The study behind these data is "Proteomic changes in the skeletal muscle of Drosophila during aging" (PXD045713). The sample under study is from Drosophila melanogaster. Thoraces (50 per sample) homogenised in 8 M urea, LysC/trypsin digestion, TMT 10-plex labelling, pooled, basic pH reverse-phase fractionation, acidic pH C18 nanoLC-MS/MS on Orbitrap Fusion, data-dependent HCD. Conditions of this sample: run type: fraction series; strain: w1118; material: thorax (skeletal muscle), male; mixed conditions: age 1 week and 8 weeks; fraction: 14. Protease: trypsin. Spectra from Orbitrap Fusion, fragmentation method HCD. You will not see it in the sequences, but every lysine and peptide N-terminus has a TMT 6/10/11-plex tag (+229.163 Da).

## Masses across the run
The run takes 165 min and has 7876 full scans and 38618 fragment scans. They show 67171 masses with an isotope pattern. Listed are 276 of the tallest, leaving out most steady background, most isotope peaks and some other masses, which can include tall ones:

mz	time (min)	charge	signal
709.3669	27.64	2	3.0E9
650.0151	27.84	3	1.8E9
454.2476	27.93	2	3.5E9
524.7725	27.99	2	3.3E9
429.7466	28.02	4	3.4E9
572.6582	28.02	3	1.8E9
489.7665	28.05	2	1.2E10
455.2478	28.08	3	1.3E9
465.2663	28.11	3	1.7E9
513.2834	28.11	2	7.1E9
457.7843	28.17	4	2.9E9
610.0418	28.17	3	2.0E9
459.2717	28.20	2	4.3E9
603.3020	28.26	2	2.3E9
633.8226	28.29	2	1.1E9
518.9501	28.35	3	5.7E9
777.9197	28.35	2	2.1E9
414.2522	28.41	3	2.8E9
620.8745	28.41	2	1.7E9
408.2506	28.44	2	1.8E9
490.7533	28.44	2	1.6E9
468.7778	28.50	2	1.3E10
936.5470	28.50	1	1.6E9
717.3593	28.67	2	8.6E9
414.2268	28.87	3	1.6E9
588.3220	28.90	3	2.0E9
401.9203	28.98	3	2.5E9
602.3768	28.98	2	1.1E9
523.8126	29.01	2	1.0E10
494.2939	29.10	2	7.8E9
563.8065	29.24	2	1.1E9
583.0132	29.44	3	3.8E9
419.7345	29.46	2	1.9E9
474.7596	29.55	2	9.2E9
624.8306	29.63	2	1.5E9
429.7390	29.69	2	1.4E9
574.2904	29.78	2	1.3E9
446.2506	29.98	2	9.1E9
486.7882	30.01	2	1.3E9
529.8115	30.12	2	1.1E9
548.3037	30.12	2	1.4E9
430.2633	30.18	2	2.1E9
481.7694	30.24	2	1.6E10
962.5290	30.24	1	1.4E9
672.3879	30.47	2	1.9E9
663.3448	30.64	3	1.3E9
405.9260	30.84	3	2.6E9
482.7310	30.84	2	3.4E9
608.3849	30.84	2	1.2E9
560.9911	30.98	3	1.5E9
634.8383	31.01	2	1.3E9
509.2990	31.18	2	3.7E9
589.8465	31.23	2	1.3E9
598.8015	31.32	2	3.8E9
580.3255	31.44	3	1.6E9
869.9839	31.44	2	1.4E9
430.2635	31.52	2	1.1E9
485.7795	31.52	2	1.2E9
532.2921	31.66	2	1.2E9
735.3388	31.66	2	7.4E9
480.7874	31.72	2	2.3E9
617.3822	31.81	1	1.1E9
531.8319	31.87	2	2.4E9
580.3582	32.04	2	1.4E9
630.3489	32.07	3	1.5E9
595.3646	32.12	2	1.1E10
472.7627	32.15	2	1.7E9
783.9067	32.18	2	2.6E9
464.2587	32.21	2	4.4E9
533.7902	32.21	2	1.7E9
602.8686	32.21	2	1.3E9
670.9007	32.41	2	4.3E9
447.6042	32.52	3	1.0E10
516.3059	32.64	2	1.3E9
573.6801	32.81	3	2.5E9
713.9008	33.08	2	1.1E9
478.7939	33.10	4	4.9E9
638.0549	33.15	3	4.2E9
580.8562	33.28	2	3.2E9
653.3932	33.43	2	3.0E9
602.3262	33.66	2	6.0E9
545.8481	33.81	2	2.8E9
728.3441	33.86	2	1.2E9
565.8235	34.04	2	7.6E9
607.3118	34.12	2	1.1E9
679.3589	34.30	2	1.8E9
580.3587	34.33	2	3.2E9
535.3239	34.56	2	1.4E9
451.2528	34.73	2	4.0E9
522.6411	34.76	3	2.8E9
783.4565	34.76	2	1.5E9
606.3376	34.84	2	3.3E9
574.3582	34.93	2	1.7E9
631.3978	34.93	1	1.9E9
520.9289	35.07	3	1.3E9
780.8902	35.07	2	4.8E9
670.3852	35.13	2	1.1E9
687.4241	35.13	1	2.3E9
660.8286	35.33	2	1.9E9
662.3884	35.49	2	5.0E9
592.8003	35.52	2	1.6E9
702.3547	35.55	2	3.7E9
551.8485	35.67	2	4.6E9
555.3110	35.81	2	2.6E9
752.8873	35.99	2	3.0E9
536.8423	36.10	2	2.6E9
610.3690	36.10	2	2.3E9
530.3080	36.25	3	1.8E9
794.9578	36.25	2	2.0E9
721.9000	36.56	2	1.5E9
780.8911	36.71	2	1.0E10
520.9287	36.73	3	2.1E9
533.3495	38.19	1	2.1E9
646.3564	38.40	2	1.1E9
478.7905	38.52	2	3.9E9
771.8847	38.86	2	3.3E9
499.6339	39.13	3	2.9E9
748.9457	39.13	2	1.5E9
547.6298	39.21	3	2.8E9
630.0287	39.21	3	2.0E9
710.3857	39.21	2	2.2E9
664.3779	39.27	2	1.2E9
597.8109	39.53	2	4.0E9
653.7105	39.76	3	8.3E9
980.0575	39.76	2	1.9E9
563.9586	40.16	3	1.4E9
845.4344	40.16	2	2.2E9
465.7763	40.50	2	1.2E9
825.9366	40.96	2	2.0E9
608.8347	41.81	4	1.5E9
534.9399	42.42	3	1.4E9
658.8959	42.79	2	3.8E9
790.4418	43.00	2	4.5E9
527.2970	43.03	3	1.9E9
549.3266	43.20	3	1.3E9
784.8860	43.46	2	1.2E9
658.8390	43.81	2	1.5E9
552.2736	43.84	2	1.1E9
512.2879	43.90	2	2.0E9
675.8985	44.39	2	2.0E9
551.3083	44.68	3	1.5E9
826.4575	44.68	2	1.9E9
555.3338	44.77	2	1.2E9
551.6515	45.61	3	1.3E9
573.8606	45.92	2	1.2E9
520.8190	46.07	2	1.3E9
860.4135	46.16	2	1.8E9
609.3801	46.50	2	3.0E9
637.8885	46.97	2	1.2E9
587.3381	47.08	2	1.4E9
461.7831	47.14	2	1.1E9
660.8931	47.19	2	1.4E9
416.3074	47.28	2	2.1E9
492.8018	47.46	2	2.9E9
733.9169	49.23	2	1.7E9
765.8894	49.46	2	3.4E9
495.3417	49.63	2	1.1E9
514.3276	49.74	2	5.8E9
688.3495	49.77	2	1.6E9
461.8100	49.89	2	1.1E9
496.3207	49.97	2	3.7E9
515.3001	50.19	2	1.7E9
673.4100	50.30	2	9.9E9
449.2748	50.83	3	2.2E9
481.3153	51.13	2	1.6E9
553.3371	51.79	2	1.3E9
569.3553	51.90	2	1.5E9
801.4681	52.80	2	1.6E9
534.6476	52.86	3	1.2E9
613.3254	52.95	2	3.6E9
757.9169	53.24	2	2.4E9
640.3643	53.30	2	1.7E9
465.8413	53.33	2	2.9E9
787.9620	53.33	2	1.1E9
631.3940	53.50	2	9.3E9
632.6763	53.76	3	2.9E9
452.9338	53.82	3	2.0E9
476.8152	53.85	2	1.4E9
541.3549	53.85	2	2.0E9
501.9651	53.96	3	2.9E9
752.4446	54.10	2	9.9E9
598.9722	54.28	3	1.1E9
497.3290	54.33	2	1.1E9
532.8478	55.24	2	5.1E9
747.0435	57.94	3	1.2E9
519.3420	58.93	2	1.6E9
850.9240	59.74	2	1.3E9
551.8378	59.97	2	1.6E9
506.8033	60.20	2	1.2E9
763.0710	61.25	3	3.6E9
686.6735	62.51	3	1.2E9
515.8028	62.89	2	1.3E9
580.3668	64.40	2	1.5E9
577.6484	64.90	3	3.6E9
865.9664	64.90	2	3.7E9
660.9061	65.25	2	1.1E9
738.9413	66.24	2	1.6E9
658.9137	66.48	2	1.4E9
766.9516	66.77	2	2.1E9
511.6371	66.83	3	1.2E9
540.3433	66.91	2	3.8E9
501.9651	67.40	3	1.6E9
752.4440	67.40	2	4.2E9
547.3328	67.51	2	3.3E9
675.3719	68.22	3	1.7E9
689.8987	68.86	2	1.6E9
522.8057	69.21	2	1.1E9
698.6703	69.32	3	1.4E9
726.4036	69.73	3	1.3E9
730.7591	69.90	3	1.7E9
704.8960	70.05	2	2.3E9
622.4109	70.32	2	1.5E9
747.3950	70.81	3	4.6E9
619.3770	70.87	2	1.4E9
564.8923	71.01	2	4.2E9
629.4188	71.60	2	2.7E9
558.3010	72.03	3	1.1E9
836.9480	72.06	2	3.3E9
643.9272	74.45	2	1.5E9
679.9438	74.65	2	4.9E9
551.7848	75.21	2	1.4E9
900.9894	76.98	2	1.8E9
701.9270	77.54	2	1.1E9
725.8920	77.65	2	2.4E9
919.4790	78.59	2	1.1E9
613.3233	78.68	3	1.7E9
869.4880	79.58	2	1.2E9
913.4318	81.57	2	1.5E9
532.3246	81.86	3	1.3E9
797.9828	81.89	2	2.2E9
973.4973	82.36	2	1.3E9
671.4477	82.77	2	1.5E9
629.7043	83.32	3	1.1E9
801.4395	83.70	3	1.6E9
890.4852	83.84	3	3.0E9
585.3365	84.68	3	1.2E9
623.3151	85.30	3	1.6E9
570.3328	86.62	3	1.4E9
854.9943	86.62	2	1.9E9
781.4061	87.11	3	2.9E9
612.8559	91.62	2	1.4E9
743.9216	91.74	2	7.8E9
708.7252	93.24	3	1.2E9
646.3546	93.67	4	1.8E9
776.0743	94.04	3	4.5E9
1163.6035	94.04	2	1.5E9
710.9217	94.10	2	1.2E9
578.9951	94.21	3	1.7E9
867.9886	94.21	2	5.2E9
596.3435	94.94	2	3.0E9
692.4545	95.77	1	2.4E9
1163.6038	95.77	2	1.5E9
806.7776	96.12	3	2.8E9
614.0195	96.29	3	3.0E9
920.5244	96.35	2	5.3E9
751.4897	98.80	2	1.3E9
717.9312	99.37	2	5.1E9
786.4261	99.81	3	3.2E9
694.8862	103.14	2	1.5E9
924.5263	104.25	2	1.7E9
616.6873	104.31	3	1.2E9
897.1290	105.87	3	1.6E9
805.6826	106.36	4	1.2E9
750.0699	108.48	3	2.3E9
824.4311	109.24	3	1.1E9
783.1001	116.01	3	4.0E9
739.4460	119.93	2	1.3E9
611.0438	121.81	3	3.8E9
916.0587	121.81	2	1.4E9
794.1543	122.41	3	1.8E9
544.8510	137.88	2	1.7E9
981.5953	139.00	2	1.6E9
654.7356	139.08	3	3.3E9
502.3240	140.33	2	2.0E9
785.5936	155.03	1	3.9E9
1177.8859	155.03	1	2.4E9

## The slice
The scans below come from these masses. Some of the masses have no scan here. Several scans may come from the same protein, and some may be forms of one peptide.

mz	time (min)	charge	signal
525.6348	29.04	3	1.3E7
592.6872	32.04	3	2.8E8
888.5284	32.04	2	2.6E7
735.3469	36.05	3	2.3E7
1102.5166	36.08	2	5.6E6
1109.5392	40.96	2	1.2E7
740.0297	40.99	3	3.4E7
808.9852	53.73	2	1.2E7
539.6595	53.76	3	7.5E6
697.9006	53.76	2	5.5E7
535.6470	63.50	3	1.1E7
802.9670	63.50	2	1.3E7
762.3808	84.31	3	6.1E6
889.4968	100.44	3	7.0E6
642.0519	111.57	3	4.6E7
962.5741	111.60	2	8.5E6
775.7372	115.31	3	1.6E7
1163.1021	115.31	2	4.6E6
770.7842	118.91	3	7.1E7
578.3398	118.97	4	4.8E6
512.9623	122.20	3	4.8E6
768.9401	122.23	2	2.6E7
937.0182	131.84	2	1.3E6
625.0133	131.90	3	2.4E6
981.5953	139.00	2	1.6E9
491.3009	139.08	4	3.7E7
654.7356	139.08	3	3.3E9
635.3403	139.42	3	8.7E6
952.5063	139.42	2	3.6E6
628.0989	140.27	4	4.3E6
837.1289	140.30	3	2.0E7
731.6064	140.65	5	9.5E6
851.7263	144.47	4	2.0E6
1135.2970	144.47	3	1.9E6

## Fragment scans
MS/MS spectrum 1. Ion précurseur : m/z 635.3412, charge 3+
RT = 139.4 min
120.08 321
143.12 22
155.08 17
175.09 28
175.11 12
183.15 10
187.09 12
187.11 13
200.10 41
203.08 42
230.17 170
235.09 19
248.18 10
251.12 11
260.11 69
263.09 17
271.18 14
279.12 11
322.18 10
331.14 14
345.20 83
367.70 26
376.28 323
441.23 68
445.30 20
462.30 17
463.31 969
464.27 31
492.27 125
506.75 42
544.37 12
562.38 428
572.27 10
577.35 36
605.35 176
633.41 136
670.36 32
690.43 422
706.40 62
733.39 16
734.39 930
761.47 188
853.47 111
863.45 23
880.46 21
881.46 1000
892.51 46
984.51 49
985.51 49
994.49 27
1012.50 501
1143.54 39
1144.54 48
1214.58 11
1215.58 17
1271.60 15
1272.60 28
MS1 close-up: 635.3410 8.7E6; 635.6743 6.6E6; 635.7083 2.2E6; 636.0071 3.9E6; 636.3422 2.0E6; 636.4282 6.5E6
Assigned peaks:
mz,ion
376.28,y1 +K
463.31,y2 +S
562.38,y3 +V
633.41,y4 +A
690.43,y5 +G
761.47,y6 +A
892.51,y7 +M
345.20,b1 +D
492.27,b2 +F
605.35,b3 +L
734.39,b4 +E
881.46,b5 +F
1012.50,b6 +M
1143.54,b7 +M
1214.58,b8 +A
1271.60,b9 +G
445.30,y2-H2O
544.37,y3-H2O
863.45,b5-H2O
994.49,b6-H2O
464.27,a2
577.35,a3
706.40,a4
853.47,a5
984.51,a6
175.09,internal-MA-CO
187.11,internal-VS
200.10,internal-AGA
203.08,internal-MA
235.09,internal-MM-CO
251.12,internal-FM-CO
260.11,internal-MAG
263.09,internal-MM
279.12,internal-FM
331.14,internal-MAGA
120.08,imm F
230.17,tag ion
985.51,a6 iso1
1144.54,b7 iso1
Sequences that fit:
1. DFLEFMMAGAVSK - 0.99

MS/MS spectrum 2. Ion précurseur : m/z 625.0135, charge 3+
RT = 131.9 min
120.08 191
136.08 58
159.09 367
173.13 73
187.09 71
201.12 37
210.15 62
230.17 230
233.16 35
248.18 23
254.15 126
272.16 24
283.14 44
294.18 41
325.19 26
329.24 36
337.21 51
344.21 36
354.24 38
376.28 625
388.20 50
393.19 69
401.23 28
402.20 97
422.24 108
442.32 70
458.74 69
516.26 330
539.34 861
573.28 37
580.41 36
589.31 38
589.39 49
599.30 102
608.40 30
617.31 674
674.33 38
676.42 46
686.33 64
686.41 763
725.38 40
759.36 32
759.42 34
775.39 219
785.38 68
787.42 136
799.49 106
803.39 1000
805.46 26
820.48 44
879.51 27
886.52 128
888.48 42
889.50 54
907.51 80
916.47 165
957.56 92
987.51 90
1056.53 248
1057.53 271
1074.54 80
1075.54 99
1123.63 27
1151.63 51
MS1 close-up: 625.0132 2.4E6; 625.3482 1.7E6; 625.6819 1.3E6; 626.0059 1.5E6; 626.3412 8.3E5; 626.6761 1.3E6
Assigned peaks:
mz,ion
376.28,y1 +K
539.34,y2 +Y
686.41,y3 +F
799.49,y4 +L
886.52,y5 +S
957.56,y6 +A
344.21,b1 +N
401.23,b2 +G
516.26,b3 +D
617.31,b4 +T
803.39,b5 +W
916.47,b6 +L
987.51,b7 +A
1074.54,b8 +S
599.30,b4-H2O
785.38,b5-H2O
1056.53,b8-H2O
589.31,a4
775.39,a5
888.48,a6
173.13,internal-SL-CO
201.12,internal-SL
254.15,internal-LAS-H2O
272.16,internal-LAS
120.08,imm F
136.08,imm Y
159.09,imm W
230.17,tag ion
1057.53,b8-H2O iso1
1075.54,b8 iso1
Sequences that fit:
1. NGDTWLASLFYK - 0.99

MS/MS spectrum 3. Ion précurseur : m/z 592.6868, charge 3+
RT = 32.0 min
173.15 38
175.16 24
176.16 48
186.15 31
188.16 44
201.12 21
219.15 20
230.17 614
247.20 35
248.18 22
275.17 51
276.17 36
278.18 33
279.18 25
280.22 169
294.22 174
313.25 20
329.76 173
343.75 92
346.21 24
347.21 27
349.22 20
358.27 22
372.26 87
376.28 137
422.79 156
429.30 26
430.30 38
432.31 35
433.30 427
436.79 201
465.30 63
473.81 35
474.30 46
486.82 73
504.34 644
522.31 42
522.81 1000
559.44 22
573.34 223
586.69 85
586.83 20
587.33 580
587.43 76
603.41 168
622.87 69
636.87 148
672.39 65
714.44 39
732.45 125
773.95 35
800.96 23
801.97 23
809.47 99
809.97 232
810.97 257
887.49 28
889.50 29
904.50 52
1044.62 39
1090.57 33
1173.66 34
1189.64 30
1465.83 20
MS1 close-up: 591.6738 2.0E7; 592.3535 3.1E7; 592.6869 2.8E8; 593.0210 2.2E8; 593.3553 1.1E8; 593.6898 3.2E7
Assigned peaks:
mz,ion
376.28,y1 +K
433.30,y2 +G
504.34,y3 +A
603.41,y4 +V
732.45,y5 +E
904.50,y7 +GD
1090.57,y9 +GE
1189.64,y10 +V
587.43,b1 +K
294.22,b1++
343.75,b2++ +V
372.26,b3++ +G
436.79,b4++ +E
465.30,b5++ +G
1044.62,b6 +D
522.81,b6++
1173.66,b7 +E
587.33,b7++
636.87,b8++ +V
672.39,b9++ +A
358.27,y1-H2O
714.44,y5-H2O
559.44,a1
586.69,p-H2O+++
230.17,tag ion
Sequences that fit:
1. KVGEGDEVAGK - 0.99

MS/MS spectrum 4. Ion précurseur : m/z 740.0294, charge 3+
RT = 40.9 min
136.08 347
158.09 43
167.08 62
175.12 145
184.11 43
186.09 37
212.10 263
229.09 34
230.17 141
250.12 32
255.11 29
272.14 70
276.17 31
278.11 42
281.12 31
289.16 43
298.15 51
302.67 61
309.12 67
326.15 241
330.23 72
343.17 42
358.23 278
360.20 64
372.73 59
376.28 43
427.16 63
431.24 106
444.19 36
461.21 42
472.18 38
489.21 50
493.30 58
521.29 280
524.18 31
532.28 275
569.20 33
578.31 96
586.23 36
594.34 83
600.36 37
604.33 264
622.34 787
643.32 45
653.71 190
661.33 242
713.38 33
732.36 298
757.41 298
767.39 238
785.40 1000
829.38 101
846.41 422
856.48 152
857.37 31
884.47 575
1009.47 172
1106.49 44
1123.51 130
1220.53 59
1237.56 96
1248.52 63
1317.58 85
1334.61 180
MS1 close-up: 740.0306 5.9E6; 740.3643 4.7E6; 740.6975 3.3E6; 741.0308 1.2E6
Assigned peaks:
mz,ion
175.12,y1 +R
289.16,y2 +N
360.20,y3 +A
431.24,y4 +A
532.28,y5 +T
661.33,y6 +E
732.36,y7 +A
846.41,y8 +N
1009.47,y9 +Y
1123.51,y10 +N
1237.56,y11 +N
1334.61,y12 +P
358.23,b1 +Q
521.29,b2 +Y
622.34,b3 +T
785.40,b4 +Y
884.47,b5 +V
158.09,y1-NH3
272.14,y2-NH3
343.17,y3-NH3
643.32,y6-H2O
829.38,y8-NH3
1106.49,y10-NH3
1220.53,y11-NH3
1317.58,y12-NH3
604.33,b3-H2O
767.39,b4-H2O
330.23,a1
493.30,a2
594.34,a3
757.41,a4
856.48,a5
184.11,internal-PN-CO
186.09,internal-NA
212.10,internal-PN
229.09,internal-NN
250.12,internal-NY-CO
278.11,internal-NY
326.15,internal-PNN
489.21,internal-PNNY
136.08,imm Y
230.17,tag ion
Sequences that fit:
1. QYTYVPNNYNAETAANR - 0.99

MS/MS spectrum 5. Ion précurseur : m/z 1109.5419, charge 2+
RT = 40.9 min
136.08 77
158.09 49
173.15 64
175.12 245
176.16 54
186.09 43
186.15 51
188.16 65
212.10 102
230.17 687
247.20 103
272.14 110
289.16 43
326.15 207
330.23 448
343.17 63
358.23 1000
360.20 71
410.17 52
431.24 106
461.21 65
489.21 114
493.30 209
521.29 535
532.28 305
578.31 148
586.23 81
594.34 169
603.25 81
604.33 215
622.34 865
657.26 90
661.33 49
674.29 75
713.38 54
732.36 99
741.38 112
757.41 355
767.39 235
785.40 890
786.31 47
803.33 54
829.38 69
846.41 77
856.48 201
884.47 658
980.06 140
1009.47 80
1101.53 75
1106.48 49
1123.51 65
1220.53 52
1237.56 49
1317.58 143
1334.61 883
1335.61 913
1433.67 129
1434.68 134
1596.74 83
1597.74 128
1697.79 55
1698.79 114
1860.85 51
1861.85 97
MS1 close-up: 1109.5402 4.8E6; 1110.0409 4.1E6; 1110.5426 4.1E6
The same neutral mass as scan 4, at another charge and at about the same time. Shared peaks include scan 4's y5, y6, y7, y8, y9, y10, y11 and y12.
Assigned peaks:
mz,ion
175.12,y1 +R
289.16,y2 +N
360.20,y3 +A
431.24,y4 +A
532.28,y5 +T
661.33,y6 +E
732.36,y7 +A
846.41,y8 +N
1009.47,y9 +Y
1123.51,y10 +N
1237.56,y11 +N
1334.61,y12 +P
1433.67,y13 +V
1596.74,y14 +Y
1697.79,y15 +T
1860.85,y16 +Y
358.23,b1 +Q
521.29,b2 +Y
622.34,b3 +T
785.40,b4 +Y
884.47,b5 +V
158.09,y1-NH3
272.14,y2-NH3
343.17,y3-NH3
829.38,y8-NH3
1106.48,y10-NH3
1220.53,y11-NH3
1317.58,y12-NH3
604.33,b3-H2O
767.39,b4-H2O
330.23,a1
493.30,a2
594.34,a3
757.41,a4
856.48,a5
186.09,internal-NA
212.10,internal-PN
326.15,internal-PNN
489.21,internal-PNNY
603.25,internal-PNNYN
674.29,internal-PNNYNA
136.08,imm Y
230.17,tag ion
1335.61,y12 iso1
1434.68,y13 iso1
1597.74,y14 iso1
1861.85,y16 iso1
Sequences that fit:
1. QYTYVPNNYNAETAANR - 0.99

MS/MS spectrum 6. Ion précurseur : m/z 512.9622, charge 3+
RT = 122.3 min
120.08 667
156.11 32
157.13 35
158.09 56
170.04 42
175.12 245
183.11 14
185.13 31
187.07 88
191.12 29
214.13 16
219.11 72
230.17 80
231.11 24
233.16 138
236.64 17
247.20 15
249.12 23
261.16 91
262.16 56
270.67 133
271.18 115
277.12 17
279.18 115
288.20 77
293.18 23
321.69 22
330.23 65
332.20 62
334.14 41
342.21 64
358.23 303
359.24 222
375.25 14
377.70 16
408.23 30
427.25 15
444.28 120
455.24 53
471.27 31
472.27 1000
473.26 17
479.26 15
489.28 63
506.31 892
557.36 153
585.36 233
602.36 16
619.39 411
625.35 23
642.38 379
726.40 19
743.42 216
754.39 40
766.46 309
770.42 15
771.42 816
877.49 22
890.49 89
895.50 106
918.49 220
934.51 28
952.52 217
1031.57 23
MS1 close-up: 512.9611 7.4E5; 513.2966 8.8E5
Assigned peaks:
mz,ion
175.12,y1 +R
288.20,y2 +L
359.24,y3 +A
506.31,y4 +F
619.39,y5 +L
766.46,y6 +F
895.50,y7 +E
952.52,y8 +G
358.23,b1 +Q
472.27,b2 +N
585.36,b3 +I
642.38,b4 +G
771.42,b5 +E
918.49,b6 +F
1031.57,b7 +L
158.09,y1-NH3
271.18,y2-NH3
342.21,y3-NH3
489.28,y4-NH3
602.36,y5-NH3
877.49,y7-H2O
934.51,y8-H2O
455.24,b2-NH3
625.35,b4-NH3
754.39,b5-NH3
330.23,a1
444.28,a2
557.36,a3
743.42,a5
890.49,a6
157.13,internal-AL-CO
185.13,internal-AL
187.07,internal-GE
191.12,internal-FA-CO
219.11,internal-FA
233.16,internal-FL-CO
249.12,internal-EF-CO
261.16,internal-FL
277.12,internal-EF
332.20,internal-LFA
334.14,internal-GEF
408.23,internal-FLF
479.26,internal-FLFA
120.08,imm F
230.17,tag ion
Sequences that fit:
1. QNIGEFLFALR - 0.99

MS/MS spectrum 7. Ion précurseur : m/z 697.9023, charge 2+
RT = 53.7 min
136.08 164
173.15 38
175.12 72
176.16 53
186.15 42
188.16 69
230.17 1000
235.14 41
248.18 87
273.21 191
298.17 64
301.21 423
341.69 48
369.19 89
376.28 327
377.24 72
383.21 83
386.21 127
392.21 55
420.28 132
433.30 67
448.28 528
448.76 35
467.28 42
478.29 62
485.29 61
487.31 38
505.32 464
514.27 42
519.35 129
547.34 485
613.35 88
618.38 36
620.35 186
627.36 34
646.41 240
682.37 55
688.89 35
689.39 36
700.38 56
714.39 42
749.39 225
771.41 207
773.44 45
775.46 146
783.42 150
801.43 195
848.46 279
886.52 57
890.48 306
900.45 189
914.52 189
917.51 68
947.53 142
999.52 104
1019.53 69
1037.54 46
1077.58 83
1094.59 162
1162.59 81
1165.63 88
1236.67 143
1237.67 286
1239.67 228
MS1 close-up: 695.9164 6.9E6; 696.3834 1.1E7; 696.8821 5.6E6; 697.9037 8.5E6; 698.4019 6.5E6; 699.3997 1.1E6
Assigned peaks:
mz,ion
376.28,y1 +K
505.32,y2 +E
620.35,y3 +D
749.39,y4 +E
848.46,y5 +V
947.53,y6 +V
1094.59,y7 +F
301.21,b1 +A
448.28,b2 +F
547.34,b3 +V
646.41,b4 +V
775.46,b5 +E
890.48,b6 +D
1019.53,b7 +E
487.31,y2-H2O
273.21,a1
420.28,a2
519.35,a3
688.89,p-H2O++
689.39,p-NH3++
230.17,tag ion
Sequences that fit:
1. AFVVEDEK - 0.99

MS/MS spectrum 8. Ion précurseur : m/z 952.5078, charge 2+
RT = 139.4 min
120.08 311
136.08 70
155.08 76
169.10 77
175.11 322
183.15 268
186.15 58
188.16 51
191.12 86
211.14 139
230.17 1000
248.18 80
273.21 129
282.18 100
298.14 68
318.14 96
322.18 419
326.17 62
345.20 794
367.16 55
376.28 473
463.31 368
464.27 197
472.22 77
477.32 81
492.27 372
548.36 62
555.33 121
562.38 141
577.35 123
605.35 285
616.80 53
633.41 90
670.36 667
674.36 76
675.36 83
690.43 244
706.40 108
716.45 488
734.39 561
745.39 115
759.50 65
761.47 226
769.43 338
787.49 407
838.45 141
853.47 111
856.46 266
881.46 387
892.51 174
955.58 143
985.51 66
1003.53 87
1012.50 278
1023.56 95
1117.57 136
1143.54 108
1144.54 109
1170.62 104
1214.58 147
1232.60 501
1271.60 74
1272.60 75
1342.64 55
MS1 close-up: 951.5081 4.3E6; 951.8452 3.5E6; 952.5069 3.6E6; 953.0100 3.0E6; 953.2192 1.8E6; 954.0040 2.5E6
Same neutral mass as scan 1, in a different charge state and at about the same time. The peaks in common include that scan's b9, y1, y2, y3, y4, y5, y6 and y7.
Assigned peaks:
mz,ion
376.28,y1 +K
463.31,y2 +S
562.38,y3 +V
633.41,y4 +A
690.43,y5 +G
761.47,y6 +A
892.51,y7 +M
1023.56,y8 +M
1170.62,y9 +F
345.20,b1 +D
492.27,b2 +F
605.35,b3 +L
734.39,b4 +E
881.46,b5 +F
1012.50,b6 +M
1143.54,b7 +M
1214.58,b8 +A
1271.60,b9 +G
1342.64,b10 +A
464.27,a2
577.35,a3
706.40,a4
853.47,a5
120.08,imm F
230.17,tag ion
1144.54,b7 iso1
1272.60,b9 iso1
Sequences that fit:
1. DFLEFMMAGAVSK - 0.99

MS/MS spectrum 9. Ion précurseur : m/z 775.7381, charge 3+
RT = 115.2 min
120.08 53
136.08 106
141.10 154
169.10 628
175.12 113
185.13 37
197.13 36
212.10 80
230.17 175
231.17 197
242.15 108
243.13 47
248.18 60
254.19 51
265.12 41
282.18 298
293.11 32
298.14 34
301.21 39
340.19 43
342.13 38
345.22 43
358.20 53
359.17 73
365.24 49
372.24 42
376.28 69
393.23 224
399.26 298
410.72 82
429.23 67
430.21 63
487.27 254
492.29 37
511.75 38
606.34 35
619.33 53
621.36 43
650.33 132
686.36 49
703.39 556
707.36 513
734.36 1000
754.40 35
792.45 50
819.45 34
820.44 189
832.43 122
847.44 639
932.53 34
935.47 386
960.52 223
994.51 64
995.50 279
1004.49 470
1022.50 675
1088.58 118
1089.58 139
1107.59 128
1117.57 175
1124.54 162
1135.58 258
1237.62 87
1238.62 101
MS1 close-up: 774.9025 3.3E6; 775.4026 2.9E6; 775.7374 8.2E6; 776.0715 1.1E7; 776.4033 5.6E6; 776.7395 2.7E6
Assigned peaks:
mz,ion
175.12,y1 +R
345.22,y3 +AV
492.29,y4 +F
606.34,y5 +N
703.39,y6 +P
832.43,y7 +E
995.50,y8 +Y
1124.54,y9 +E
1237.62,y10 +L
393.23,b1 +Y
619.33,b3 +PE
734.36,b4 +D
847.44,b5 +I
960.52,b6 +L
1088.58,b7 +Q
686.36,y6-NH3
365.24,a1
819.45,a5
932.53,a6
342.13,internal-PED
359.17,internal-PNF
430.21,internal-PNFA
120.08,imm F
136.08,imm Y
230.17,tag ion
1089.58,b7 iso1
1238.62,y10 iso1
Sequences that fit:
1. YPEDILQLEYEPNFAVR - 0.99

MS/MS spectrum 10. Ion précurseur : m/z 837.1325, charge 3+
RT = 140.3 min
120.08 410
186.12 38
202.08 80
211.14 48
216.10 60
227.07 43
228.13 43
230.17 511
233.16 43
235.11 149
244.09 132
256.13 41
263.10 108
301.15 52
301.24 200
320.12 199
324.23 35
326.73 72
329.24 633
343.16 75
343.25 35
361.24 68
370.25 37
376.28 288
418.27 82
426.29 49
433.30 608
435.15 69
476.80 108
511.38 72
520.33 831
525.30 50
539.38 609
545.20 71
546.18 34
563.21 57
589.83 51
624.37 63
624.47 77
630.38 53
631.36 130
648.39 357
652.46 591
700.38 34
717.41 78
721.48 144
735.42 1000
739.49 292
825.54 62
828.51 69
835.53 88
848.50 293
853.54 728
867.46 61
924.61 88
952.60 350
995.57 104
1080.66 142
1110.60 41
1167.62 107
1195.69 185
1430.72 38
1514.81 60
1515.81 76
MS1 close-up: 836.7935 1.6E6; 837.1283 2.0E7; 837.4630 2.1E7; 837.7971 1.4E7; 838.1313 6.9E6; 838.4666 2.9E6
Assigned peaks:
mz,ion
376.28,y1 +K
433.30,y2 +G
520.33,y3 +S
648.39,y4 +Q
735.42,y5 +S
848.50,y6 +L
995.57,y7 +F
1110.60,y8 +D
1167.62,y9 +G
329.24,b1 +V
426.29,b2 +P
539.38,b3 +L
652.46,b4 +L
739.49,b5 +S
853.54,b6 +N
952.60,b7 +V
1080.66,b8 +Q
1195.69,b9 +D
1514.81,b12 +FGD
630.38,y4-H2O
631.36,y4-NH3
717.41,y5-H2O
721.48,b5-H2O
835.53,b6-H2O
301.24,a1
511.38,a3
624.47,a4
825.54,a6
924.61,a7
202.08,internal-SN
211.14,internal-PL
216.10,internal-SQ
228.13,internal-VQ
235.11,internal-DF-CO
244.09,internal-QD
263.10,internal-DF
301.15,internal-SNV
320.12,internal-DFG
324.23,internal-PLL
343.16,internal-VQD
435.15,internal-DFGD
525.30,internal-PLLSN
624.37,internal-PLLSNV
120.08,imm F
230.17,tag ion
1515.81,b12 iso1
Sequences that fit:
1. VPLLSNVQDFGDFLSQSGK - 0.99

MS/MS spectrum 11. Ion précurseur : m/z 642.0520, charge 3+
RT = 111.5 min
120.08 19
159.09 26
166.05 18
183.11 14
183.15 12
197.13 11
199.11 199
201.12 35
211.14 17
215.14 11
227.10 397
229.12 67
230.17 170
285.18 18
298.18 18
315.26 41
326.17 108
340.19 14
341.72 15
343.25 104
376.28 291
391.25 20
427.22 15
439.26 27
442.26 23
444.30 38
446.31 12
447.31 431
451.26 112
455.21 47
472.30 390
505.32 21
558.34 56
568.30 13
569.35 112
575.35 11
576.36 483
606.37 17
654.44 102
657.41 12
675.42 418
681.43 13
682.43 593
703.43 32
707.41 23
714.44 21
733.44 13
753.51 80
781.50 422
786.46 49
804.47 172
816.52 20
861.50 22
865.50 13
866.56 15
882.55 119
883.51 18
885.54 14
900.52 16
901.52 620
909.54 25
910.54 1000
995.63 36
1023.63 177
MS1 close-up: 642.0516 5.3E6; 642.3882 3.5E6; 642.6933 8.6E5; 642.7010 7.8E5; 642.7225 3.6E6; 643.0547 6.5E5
Assigned peaks:
mz,ion
376.28,y1 +K
447.31,y2 +A
576.36,y3 +E
675.42,y4 +V
804.47,y5 +E
901.52,y6 +P
451.26,y6++
343.25,b1 +I
472.30,b2 +E
569.35,b3 +P
682.43,b4 +L
781.50,b5 +V
910.54,b6 +E
1023.63,b7 +I
558.34,y3-H2O
657.41,y4-H2O
786.46,y5-H2O
883.51,y6-H2O
442.26,y6-H2O++
315.26,a1
444.30,a2
654.44,a4
753.51,a5
882.55,a6
995.63,a7
183.15,internal-PL-CO
199.11,internal-EP-CO
201.12,internal-VE-CO
211.14,internal-PL
227.10,internal-EP
229.12,internal-VE
326.17,internal-PEV
340.19,internal-EPL
439.26,internal-EPLV
455.21,internal-PEVE
230.17,tag ion
Sequences that fit:
1. IEPLVEIPEVEAK - 0.99
Likely also present: LFVGGLSWETTEK (3+), giving y2 505.32, y3 606.37, b5 703.43, y4 707.41, b6 816.52

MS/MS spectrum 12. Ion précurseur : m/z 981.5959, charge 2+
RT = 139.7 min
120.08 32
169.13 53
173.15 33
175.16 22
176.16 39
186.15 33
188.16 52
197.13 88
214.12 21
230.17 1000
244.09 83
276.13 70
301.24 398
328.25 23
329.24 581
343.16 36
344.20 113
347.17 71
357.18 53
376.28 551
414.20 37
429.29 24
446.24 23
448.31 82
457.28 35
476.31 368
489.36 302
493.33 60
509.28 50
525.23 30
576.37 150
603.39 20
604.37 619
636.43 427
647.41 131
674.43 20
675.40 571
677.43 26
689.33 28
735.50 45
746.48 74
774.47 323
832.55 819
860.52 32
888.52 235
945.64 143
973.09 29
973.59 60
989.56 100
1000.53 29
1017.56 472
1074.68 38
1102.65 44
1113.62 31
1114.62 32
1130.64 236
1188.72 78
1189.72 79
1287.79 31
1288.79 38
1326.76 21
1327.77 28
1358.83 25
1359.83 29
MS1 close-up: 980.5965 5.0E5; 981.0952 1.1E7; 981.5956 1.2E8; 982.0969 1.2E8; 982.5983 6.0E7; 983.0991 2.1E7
Assigned peaks:
mz,ion
376.28,y1 +K
489.36,y2 +L
636.43,y3 +F
735.50,y4 +V
832.55,y5 +P
945.64,y6 +L
1074.68,y7 +E
1188.72,y8 +N
1287.79,y9 +V
1358.83,y10 +A
329.24,b1 +V
476.31,b2 +F
604.37,b3 +Q
675.40,b4 +A
774.47,b5 +V
888.52,b6 +N
1017.56,b7 +E
1130.64,b8 +L
1326.76,b10 +PV
1000.53,b7-NH3
1113.62,b8-NH3
301.24,a1
448.31,a2
576.37,a3
647.41,a4
746.48,a5
860.52,a6
989.56,a7
1102.65,a8
973.09,p-NH3++
169.13,internal-PV-CO
197.13,internal-PV
214.12,internal-VN
244.09,internal-NE
276.13,internal-FQ
343.16,internal-VNE
344.20,internal-PVF
347.17,internal-FQA
357.18,internal-NEL
414.20,internal-AVNE
446.24,internal-FQAV
457.28,internal-LPVF
120.08,imm F
230.17,tag ion
973.59,p-NH3++ iso1
1114.62,b8-NH3 iso1
1189.72,y8 iso1
1288.79,y9 iso1
1327.77,b10 iso1
1359.83,y10 iso1
Sequences that fit:
1. VFQAVNELPVFLK - 0.99

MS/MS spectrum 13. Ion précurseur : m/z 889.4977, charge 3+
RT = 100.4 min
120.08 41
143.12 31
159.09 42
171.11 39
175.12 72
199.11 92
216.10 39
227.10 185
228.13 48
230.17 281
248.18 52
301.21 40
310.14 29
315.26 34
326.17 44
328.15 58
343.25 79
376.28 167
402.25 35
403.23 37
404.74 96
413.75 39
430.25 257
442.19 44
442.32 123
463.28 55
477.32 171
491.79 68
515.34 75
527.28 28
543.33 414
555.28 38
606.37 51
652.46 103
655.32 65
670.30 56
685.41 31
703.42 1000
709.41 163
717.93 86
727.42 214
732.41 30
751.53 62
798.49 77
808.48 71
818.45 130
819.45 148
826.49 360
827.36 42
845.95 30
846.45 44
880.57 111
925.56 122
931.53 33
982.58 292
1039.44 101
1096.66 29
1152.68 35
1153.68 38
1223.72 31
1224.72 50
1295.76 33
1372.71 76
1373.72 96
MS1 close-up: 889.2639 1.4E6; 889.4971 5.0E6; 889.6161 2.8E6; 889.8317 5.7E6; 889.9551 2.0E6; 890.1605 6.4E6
Assigned peaks:
mz,ion
376.28,y1 +K
477.32,y2 +T
606.37,y3 +E
703.42,y4 +P
818.45,y5 +D
931.53,y6 +L
1372.71,y10
301.21,b1 +A
430.25,b2 +E
543.33,b3 +I
727.42,b5 +PS
826.49,b6 +V
925.56,b7 +V
982.58,b8 +G
1152.68,b10 +IG
1223.72,b11 +A
685.41,y4-H2O
709.41,b5-H2O
808.48,b6-H2O
402.25,a2
515.34,a3
798.49,a6
143.12,internal-GI-CO
171.11,internal-GI
199.11,internal-PE-CO
216.10,internal-TN
227.10,internal-PE
228.13,internal-NL
310.14,internal-PET-H2O
326.17,internal-LDP
328.15,internal-PET
442.19,internal-PETN
555.28,internal-PETNL
670.30,internal-PETNLD
230.17,tag ion
1153.68,b10 iso1
1373.72,y10 iso1
Sequences that fit:
1. AEIPSVVGIGAAPETNLDPETK - 0.99

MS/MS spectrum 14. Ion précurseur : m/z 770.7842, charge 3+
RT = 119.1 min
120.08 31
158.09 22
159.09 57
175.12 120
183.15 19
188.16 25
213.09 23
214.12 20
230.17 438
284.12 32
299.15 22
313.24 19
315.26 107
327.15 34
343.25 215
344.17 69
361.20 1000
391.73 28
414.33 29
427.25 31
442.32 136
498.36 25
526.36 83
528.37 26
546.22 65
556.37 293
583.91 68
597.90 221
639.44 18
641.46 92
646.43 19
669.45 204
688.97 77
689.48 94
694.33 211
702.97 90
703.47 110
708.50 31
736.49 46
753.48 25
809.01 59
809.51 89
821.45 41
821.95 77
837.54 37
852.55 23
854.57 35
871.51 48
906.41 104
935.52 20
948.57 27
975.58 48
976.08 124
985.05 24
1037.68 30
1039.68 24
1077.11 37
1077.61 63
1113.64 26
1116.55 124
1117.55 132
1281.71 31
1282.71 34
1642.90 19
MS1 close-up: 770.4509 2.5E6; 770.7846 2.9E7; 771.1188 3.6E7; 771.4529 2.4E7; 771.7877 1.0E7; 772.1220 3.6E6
Assigned peaks:
mz,ion
175.12,y1 +R
361.20,y2 +W
694.33,y5 +AFD
906.41,y7 +PD
1116.55,y9 +PI
821.45,y12++ +PAK
343.25,b1 +L
442.32,b2 +V
556.37,b3 +N
669.45,b4 +L
837.54,b6 +PA
597.90,b7++ +K
646.43,b8++ +P
702.97,b9++ +I
809.01,b11++ +PD
975.58,b14++ +AFD
158.09,y1-NH3
344.17,y2-NH3
315.26,a1
414.33,a2
528.37,a3
641.46,a4
213.09,internal-PD
214.12,internal-VN
284.12,internal-PDA
526.36,internal-PAK
546.22,internal-PDAFD
639.44,internal-LPAK
736.49,internal-PAKPI
120.08,imm F
159.09,imm W
230.17,tag ion
703.47,b9++ iso1
809.51,b11++ iso1
821.95,y12++ iso1
1117.55,y9 iso1
Sequences that fit:
1. LVNLPAKPIPDAFDWR - 0.99

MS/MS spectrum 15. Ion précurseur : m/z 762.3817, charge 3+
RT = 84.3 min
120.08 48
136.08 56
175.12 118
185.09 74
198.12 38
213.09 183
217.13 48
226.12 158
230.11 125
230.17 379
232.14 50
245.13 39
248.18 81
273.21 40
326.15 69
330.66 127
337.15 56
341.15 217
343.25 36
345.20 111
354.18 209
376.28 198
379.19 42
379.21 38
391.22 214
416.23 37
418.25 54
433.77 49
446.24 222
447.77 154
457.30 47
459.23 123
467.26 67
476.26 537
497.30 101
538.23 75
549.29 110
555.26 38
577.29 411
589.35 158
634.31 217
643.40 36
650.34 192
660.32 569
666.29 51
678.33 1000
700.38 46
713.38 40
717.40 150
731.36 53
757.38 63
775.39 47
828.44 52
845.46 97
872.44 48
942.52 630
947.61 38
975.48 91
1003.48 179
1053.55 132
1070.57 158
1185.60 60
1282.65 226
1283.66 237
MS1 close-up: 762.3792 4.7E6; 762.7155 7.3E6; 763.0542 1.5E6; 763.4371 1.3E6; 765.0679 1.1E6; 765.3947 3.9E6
Assigned peaks:
mz,ion
175.12,y1 +R
232.14,y2 +G
379.21,y3 +F
476.26,y4 +P
589.35,y5 +L
717.40,y6 +Q
845.46,y7 +Q
942.52,y8 +P
1070.57,y9 +Q
1185.60,y10 +D
1282.65,y11 +P
345.20,b1 +D
446.24,b2 +T
577.29,b3 +M
678.33,b4 +T
775.39,b5 +P
872.44,b6 +P
1003.48,b7 +M
459.23,y4-NH3
700.38,y6-NH3
828.44,y7-NH3
1053.55,y9-NH3
660.32,b4-H2O
757.38,b5-H2O
418.25,a2
549.29,a3
650.34,a4
975.48,a7
185.09,internal-PD-CO
198.12,internal-QP-CO
213.09,internal-PD
217.13,internal-PF-CO
226.12,internal-QP
245.13,internal-PF
326.15,internal-PPM
341.15,internal-PDQ
354.18,internal-QPQ
467.26,internal-PQQL
538.23,internal-PPMPD
666.29,internal-PPMPDQ
120.08,imm F
230.17,tag ion
1283.66,y11 iso1
Sequences that fit:
1. DTMTPPMPDQPQQLPFGR - 0.99

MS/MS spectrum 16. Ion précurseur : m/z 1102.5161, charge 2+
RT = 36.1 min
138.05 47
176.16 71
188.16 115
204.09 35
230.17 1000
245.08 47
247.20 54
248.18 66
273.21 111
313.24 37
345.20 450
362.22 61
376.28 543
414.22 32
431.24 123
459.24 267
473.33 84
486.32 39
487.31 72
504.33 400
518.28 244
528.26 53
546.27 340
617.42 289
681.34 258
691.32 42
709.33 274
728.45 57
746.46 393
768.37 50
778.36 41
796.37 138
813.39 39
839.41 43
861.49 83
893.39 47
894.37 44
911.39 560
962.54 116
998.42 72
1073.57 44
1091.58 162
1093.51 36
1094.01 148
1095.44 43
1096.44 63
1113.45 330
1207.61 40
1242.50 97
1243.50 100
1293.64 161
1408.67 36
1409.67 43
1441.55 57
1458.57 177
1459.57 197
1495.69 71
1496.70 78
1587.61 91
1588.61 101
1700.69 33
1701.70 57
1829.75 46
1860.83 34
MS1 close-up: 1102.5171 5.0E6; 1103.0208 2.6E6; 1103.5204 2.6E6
Assigned peaks:
mz,ion
376.28,y1 +K
504.33,y2 +Q
617.42,y3 +L
746.46,y4 +E
861.49,y5 +D
962.54,y6 +T
1091.58,y7 +E
1293.64,y9 +SD
1408.67,y10 +D
1495.69,y11 +S
345.20,b1 +D
459.24,b2 +N
546.27,b3 +S
709.33,b4 +Y
796.37,b5 +S
911.39,b6 +D
998.42,b7 +S
1113.45,b8 +D
1242.50,b9 +E
1458.57,b11 +TD
1587.61,b12 +E
1700.69,b13 +L
486.32,y2-H2O
487.31,y2-NH3
728.45,y4-H2O
1073.57,y7-H2O
528.26,b3-H2O
691.32,b4-H2O
778.36,b5-H2O
893.39,b6-H2O
894.37,b6-NH3
1095.44,b8-H2O
1096.44,b8-NH3
1441.55,b11-NH3
431.24,a2
518.28,a3
681.34,a4
768.37,a5
1093.51,p-H2O++
1094.01,p-NH3++
245.08,internal-DE
230.17,tag ion
1243.50,b9 iso1
1409.67,y10 iso1
1459.57,b11 iso1
1496.70,y11 iso1
1588.61,b12 iso1
1701.70,b13 iso1
Sequences that fit:
1. DNSYSDSDETDELQK - 0.99

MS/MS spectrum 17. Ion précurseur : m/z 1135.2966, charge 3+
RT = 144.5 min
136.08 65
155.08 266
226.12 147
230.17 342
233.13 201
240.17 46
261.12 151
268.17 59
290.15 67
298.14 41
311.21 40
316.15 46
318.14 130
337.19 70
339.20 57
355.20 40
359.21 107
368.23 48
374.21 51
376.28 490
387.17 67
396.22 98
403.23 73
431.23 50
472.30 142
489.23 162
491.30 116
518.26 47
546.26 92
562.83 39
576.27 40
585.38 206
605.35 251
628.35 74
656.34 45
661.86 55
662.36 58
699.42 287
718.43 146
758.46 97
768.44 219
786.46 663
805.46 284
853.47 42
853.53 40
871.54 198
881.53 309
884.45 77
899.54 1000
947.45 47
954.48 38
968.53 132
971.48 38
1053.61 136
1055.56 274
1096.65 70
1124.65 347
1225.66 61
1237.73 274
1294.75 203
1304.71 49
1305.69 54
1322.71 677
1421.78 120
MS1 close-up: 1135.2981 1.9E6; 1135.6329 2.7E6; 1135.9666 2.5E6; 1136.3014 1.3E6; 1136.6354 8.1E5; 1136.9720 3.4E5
Assigned peaks:
mz,ion
376.28,y1 +K
491.30,y2 +D
605.35,y3 +N
718.43,y4 +L
805.46,y5 +S
403.23,y5++
968.53,y6 +Y
1055.56,y7 +S
1225.66,y9 +GI
1322.71,y10 +P
661.86,y10++
1421.78,y11 +V
359.21,b1 +E
472.30,b2 +L
585.38,b3 +L
699.42,b4 +N
786.46,b5 +S
899.54,b6 +L
1053.61,b8 +PG
1124.65,b9 +A
1237.73,b10 +L
1294.75,b11 +G
1304.71,y10-H2O
1305.69,y10-NH3
768.44,b5-H2O
881.53,b6-H2O
758.46,a5
871.54,a6
1096.65,a9
155.08,internal-PG
226.12,internal-PGA
233.13,internal-PY-CO
261.12,internal-PY
268.17,internal-LPG
298.14,internal-LDS-H2O
316.15,internal-LDS
318.14,internal-GPY
339.20,internal-LPGA
355.20,internal-SLPG
374.21,internal-PYL
396.22,internal-PGALG
431.23,internal-LGPY
489.23,internal-PYLD
518.26,internal-PGISY
576.27,internal-PYLDS
136.08,imm Y
230.17,tag ion
662.36,y10++ iso1
Sequences that fit:
1. ELLNSLPGALGPYLDSIVPGISYSLNDK - 0.99

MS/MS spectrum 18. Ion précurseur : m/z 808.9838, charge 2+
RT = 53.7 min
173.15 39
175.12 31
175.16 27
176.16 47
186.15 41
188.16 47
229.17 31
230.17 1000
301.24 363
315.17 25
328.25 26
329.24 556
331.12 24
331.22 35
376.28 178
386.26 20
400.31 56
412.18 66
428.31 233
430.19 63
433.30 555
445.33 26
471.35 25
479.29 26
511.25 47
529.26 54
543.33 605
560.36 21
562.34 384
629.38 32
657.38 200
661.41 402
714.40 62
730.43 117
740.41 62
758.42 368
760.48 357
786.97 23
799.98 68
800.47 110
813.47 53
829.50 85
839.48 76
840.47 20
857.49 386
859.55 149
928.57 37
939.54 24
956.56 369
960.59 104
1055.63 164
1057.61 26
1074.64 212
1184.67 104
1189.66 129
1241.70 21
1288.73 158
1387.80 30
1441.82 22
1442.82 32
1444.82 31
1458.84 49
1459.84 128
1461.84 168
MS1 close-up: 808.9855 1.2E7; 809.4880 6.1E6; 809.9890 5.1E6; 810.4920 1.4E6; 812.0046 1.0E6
Assigned peaks:
mz,ion
376.28,y1 +K
433.30,y2 +G
562.34,y3 +E
661.41,y4 +V
760.48,y5 +V
859.55,y6 +V
960.59,y7 +T
1074.64,y8 +N
1189.66,y9 +D
1288.73,y10 +V
329.24,b1 +V
428.31,b2 +V
543.33,b3 +D
657.38,b4 +N
758.42,b5 +T
857.49,b6 +V
956.56,b7 +V
1055.63,b8 +V
1184.67,b9 +E
1241.70,b10 +G
1057.61,y8-NH3
740.41,b5-H2O
839.48,b6-H2O
840.47,b6-NH3
939.54,b7-NH3
301.24,a1
400.31,a2
629.38,a4
730.43,a5
829.50,a6
928.57,a7
799.98,p-H2O++
800.47,p-NH3++
315.17,internal-NTV
331.12,internal-DNT
430.19,internal-VDNT
230.17,tag ion
Sequences that fit:
1. VVDNTVVVEGK - 0.99

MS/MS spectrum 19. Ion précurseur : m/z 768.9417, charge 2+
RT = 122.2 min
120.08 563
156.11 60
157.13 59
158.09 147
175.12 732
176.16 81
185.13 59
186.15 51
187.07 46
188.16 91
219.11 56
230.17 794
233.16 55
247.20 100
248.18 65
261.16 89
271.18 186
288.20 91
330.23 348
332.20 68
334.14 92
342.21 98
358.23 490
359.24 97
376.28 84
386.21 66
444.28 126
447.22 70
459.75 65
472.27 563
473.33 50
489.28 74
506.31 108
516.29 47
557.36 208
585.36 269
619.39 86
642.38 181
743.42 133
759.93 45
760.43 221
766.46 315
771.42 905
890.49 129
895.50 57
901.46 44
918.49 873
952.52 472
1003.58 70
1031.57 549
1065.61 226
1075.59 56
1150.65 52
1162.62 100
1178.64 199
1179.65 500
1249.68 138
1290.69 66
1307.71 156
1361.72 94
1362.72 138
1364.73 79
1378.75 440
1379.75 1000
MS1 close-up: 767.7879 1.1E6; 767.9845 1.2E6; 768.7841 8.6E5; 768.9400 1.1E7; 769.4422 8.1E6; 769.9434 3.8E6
Same neutral mass as scan 6, at another charge and at about the same time. Recurring here: that scan's y1, y2, y3, y4, y5, y6, y7 and y8.
Assigned peaks:
mz,ion
175.12,y1 +R
288.20,y2 +L
359.24,y3 +A
506.31,y4 +F
619.39,y5 +L
766.46,y6 +F
895.50,y7 +E
952.52,y8 +G
1065.61,y9 +I
1179.65,y10 +N
358.23,b1 +Q
472.27,b2 +N
585.36,b3 +I
642.38,b4 +G
771.42,b5 +E
918.49,b6 +F
1031.57,b7 +L
1178.64,b8 +F
1249.68,b9 +A
158.09,y1-NH3
271.18,y2-NH3
342.21,y3-NH3
489.28,y4-NH3
1162.62,y10-NH3
901.46,b6-NH3
330.23,a1
444.28,a2
557.36,a3
743.42,a5
890.49,a6
1003.58,a7
1150.65,a8
759.93,p-H2O++
760.43,p-NH3++
157.13,internal-AL-CO
185.13,internal-AL
187.07,internal-GE
219.11,internal-FA
233.16,internal-FL-CO
261.16,internal-FL
332.20,internal-LFA
334.14,internal-GEF
447.22,internal-IGEF
120.08,imm F
230.17,tag ion
Sequences that fit:
1. QNIGEFLFALR - 0.99

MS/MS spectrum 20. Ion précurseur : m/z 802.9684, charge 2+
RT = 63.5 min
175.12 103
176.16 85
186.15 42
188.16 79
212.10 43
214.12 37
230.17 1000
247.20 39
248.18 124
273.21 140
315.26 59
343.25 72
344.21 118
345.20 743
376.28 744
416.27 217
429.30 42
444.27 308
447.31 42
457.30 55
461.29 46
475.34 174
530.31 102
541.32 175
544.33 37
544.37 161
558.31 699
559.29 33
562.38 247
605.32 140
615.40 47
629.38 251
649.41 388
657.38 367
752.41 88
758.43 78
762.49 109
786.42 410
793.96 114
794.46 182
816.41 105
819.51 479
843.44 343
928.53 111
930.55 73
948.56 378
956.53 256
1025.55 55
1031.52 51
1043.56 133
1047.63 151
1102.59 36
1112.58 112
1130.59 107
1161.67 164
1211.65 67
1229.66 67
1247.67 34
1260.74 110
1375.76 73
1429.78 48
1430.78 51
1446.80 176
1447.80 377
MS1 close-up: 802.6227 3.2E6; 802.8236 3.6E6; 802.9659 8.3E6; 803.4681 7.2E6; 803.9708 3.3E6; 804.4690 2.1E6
Assigned peaks:
mz,ion
376.28,y1 +K
475.34,y2 +V
562.38,y3 +S
649.41,y4 +S
762.49,y5 +L
819.51,y6 +G
948.56,y7 +E
1047.63,y8 +V
1161.67,y9 +N
1260.74,y10 +V
345.20,b1 +D
444.27,b2 +V
558.31,b3 +N
657.38,b4 +V
786.42,b5 +E
843.44,b6 +G
956.53,b7 +L
1043.56,b8 +S
1130.59,b9 +S
1229.66,b10 +V
544.37,y3-H2O
930.55,y7-H2O
1025.55,b8-H2O
1112.58,b9-H2O
1211.65,b10-H2O
416.27,a2
530.31,a3
629.38,a4
758.43,a5
928.53,a7
1102.59,a9
793.96,p-H2O++
794.46,p-NH3++
214.12,internal-VN
230.17,tag ion
Sequences that fit:
1. DVNVEGLSSVK - 0.99

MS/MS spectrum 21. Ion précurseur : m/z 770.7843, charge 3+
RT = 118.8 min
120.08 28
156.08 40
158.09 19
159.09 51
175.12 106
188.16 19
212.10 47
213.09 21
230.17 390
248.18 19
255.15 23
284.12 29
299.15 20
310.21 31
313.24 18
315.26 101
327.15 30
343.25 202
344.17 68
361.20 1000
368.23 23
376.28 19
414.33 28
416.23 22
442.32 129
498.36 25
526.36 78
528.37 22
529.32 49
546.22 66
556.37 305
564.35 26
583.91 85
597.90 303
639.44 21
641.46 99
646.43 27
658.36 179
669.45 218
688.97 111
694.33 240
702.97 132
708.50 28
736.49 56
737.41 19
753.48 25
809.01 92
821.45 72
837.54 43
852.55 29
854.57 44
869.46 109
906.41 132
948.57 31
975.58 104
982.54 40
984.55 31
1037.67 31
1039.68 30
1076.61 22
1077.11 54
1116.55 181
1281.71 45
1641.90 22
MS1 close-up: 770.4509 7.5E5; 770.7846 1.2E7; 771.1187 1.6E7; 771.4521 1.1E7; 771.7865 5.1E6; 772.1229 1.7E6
The same precursor as scan 14 and at about the same time. Shared peaks include scan 14's b11++, b14++, y1, y2, y5, y7, y9 and y12++.
Assigned peaks:
mz,ion
175.12,y1 +R
361.20,y2 +W
694.33,y5 +AFD
906.41,y7 +PD
1116.55,y9 +PI
737.41,y10++ +K
1641.90,y12 +PA
821.45,y12++
984.55,y15++ +VNL
343.25,b1 +L
442.32,b2 +V
556.37,b3 +N
669.45,b4 +L
837.54,b6 +PA
597.90,b7++ +K
646.43,b8++ +P
702.97,b9++ +I
809.01,b11++ +PD
975.58,b14++ +AFD
158.09,y1-NH3
344.17,y2-NH3
315.26,a1
414.33,a2
528.37,a3
641.46,a4
213.09,internal-PD
284.12,internal-PDA
526.36,internal-PAK
546.22,internal-PDAFD
639.44,internal-LPAK
736.49,internal-PAKPI
120.08,imm F
159.09,imm W
230.17,tag ion
Sequences that fit:
1. LVNLPAKPIPDAFDWR - 0.99

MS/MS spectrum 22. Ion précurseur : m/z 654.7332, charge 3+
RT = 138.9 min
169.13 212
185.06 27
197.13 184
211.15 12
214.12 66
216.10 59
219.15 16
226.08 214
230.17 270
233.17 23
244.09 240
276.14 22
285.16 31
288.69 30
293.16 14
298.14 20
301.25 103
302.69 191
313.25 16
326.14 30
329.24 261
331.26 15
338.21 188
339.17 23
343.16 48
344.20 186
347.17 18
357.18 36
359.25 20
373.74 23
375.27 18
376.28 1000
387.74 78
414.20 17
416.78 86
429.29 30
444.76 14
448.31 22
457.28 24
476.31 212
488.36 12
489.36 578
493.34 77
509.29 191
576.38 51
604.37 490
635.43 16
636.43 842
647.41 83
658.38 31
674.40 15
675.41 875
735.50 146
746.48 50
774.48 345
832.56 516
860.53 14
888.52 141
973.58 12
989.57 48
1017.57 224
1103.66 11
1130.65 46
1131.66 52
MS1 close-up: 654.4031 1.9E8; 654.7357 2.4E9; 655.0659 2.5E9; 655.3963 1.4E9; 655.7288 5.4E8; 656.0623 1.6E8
Same neutral mass as scan 12, at another charge. The peaks in common include that scan's b6, b7, b8, y1, y2, y3, y4 and y5.
Assigned peaks:
mz,ion
376.28,y1 +K
489.36,y2 +L
636.43,y3 +F
735.50,y4 +V
832.56,y5 +P
416.78,y5++
329.24,b1 +V
476.31,b2 +F
604.37,b3 +Q
675.41,b4 +A
774.48,b5 +V
888.52,b6 +N
1017.57,b7 +E
1130.65,b8 +L
359.25,y1-NH3
658.38,b4-NH3
301.25,a1
448.31,a2
576.38,a3
647.41,a4
746.48,a5
860.53,a6
989.57,a7
169.13,internal-PV-CO
197.13,internal-PV
211.15,internal-LP
214.12,internal-VN
216.10,internal-NE-CO
226.08,internal-NE-H2O
244.09,internal-NE
276.14,internal-FQ
285.16,internal-AVN
339.17,internal-NEL-H2O
343.16,internal-VNE
344.20,internal-PVF
347.17,internal-FQA
357.18,internal-NEL
414.20,internal-AVNE
457.28,internal-LPVF
230.17,tag ion
1131.66,b8 iso1
Sequences that fit:
1. VFQAVNELPVFLK - 0.99

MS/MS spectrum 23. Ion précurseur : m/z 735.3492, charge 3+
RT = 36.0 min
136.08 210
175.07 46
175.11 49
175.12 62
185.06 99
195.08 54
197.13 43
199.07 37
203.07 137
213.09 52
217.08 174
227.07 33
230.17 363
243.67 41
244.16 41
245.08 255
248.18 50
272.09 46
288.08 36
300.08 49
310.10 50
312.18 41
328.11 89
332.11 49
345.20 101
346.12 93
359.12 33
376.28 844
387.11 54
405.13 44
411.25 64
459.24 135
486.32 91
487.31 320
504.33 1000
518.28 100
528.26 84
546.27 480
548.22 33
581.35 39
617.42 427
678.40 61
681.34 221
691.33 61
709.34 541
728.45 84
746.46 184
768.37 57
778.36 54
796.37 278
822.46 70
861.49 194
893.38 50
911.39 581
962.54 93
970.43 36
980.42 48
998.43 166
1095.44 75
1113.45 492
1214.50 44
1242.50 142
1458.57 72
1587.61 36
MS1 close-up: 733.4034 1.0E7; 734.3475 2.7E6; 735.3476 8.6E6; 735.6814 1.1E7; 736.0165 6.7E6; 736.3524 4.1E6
Same neutral mass as scan 16, at another charge and at about the same time. Shared peaks include scan 16's b11, b12, y1, y2, y3, y4, y5 and y6.
Assigned peaks:
mz,ion
376.28,y1 +K
504.33,y2 +Q
617.42,y3 +L
746.46,y4 +E
861.49,y5 +D
962.54,y6 +T
345.20,b1 +D
459.24,b2 +N
546.27,b3 +S
709.34,b4 +Y
796.37,b5 +S
911.39,b6 +D
998.43,b7 +S
1113.45,b8 +D
1242.50,b9 +E
1458.57,b11 +TD
1587.61,b12 +E
486.32,y2-H2O
487.31,y2-NH3
244.16,y2-NH3++
728.45,y4-H2O
528.26,b3-H2O
691.33,b4-H2O
778.36,b5-H2O
893.38,b6-H2O
980.42,b7-H2O
1095.44,b8-H2O
518.28,a3
681.34,a4
768.37,a5
970.43,a7
1214.50,a9
175.07,internal-SD-CO
185.06,internal-SD-H2O
199.07,internal-TD-H2O
203.07,internal-SD
217.08,internal-TD
227.07,internal-DE-H2O
245.08,internal-DE
328.11,internal-DET-H2O
332.11,internal-SDE
346.12,internal-DET
405.13,internal-SDSD
136.08,imm Y
230.17,tag ion
Sequences that fit:
1. DNSYSDSDETDELQK - 0.99

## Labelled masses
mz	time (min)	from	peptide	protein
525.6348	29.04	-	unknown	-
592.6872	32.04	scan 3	KVGEGDEVAGK	Akap200
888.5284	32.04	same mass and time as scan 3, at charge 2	KVGEGDEVAGK	Akap200
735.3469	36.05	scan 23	DNSYSDSDETDELQK	Msr-110
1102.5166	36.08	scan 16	DNSYSDSDETDELQK	Msr-110
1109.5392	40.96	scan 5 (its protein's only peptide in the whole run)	QYTYVPNNYNAETAANR	Actn (rests on one peptide)
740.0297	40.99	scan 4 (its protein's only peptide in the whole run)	QYTYVPNNYNAETAANR	Actn (rests on one peptide)
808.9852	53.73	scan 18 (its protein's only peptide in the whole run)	VVDNTVVVEGK	Hsp27 (rests on one peptide)
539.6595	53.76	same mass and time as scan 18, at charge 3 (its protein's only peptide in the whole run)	VVDNTVVVEGK	Hsp27 (rests on one peptide)
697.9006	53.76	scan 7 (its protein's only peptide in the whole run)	AFVVEDEK	CDase (rests on one peptide)
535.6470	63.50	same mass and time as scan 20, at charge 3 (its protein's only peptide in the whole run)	DVNVEGLSSVK	Jhbp7 (rests on one peptide)
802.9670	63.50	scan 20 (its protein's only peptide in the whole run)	DVNVEGLSSVK	Jhbp7 (rests on one peptide)
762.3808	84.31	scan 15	DTMTPPMPDQPQQLPFGR	Msr-110
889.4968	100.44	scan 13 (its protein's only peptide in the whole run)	AEIPSVVGIGAAPETNLDPETK	Bap55 (rests on one peptide)
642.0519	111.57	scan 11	IEPLVEIPEVEAK	Akap200
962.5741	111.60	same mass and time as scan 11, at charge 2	IEPLVEIPEVEAK	Akap200
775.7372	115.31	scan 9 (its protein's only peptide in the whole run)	YPEDILQLEYEPNFAVR	Nt5c (rests on one peptide)
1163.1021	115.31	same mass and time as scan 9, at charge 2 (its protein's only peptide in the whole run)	YPEDILQLEYEPNFAVR	Nt5c (rests on one peptide)
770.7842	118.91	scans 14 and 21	LVNLPAKPIPDAFDWR	CtsK2
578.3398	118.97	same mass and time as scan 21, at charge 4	LVNLPAKPIPDAFDWR	CtsK2
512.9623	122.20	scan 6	QNIGEFLFALR	Cand1
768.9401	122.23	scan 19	QNIGEFLFALR	Cand1
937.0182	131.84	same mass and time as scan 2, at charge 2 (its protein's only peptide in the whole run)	NGDTWLASLFYK	Porin2 (rests on one peptide)
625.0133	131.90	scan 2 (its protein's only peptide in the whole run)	NGDTWLASLFYK	Porin2 (rests on one peptide)
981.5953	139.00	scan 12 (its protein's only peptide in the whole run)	VFQAVNELPVFLK	COX7AL2 (rests on one peptide)
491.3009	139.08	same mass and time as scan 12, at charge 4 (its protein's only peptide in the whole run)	VFQAVNELPVFLK	COX7AL2 (rests on one peptide)
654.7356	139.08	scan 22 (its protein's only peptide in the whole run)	VFQAVNELPVFLK	COX7AL2 (rests on one peptide)
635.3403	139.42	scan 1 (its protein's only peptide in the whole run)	DFLEFMMAGAVSK	Rim2 (rests on one peptide)
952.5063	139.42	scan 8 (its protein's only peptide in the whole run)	DFLEFMMAGAVSK	Rim2 (rests on one peptide)
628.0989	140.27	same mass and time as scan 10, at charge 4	VPLLSNVQDFGDFLSQSGK	CtsK2
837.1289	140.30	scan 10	VPLLSNVQDFGDFLSQSGK	CtsK2
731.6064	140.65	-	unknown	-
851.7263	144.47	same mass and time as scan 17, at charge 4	ELLNSLPGALGPYLDSIVPGISYSLNDK	Cand1
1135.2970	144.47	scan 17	ELLNSLPGALGPYLDSIVPGISYSLNDK	Cand1

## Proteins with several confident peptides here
- Scans 3 and 11: 2 peptides of A-kinase anchor protein 200 (Akap200, Q9VLL3). These scans cover residues 18-28 and 417-429 of its 753 residues.
- Scans 6, 17 and 19: 2 peptides of Cullin-associated NEDD8-dissociated protein 1 (Cand1, Q9VKY2). These scans cover residues 456-483 and 1022-1032 of its 1248 residues.
- Scans 10, 14 and 21: 2 peptides of RH39096p (CtsK2, A1ZAU4). These scans cover residues 103-121 and 195-210 of its 420 residues.
- Scans 15, 16 and 23: 2 peptides of Msr-110, isoform C (Msr-110, Q8IQ63). These scans cover residues 159-173 and 566-583 of its 625 residues.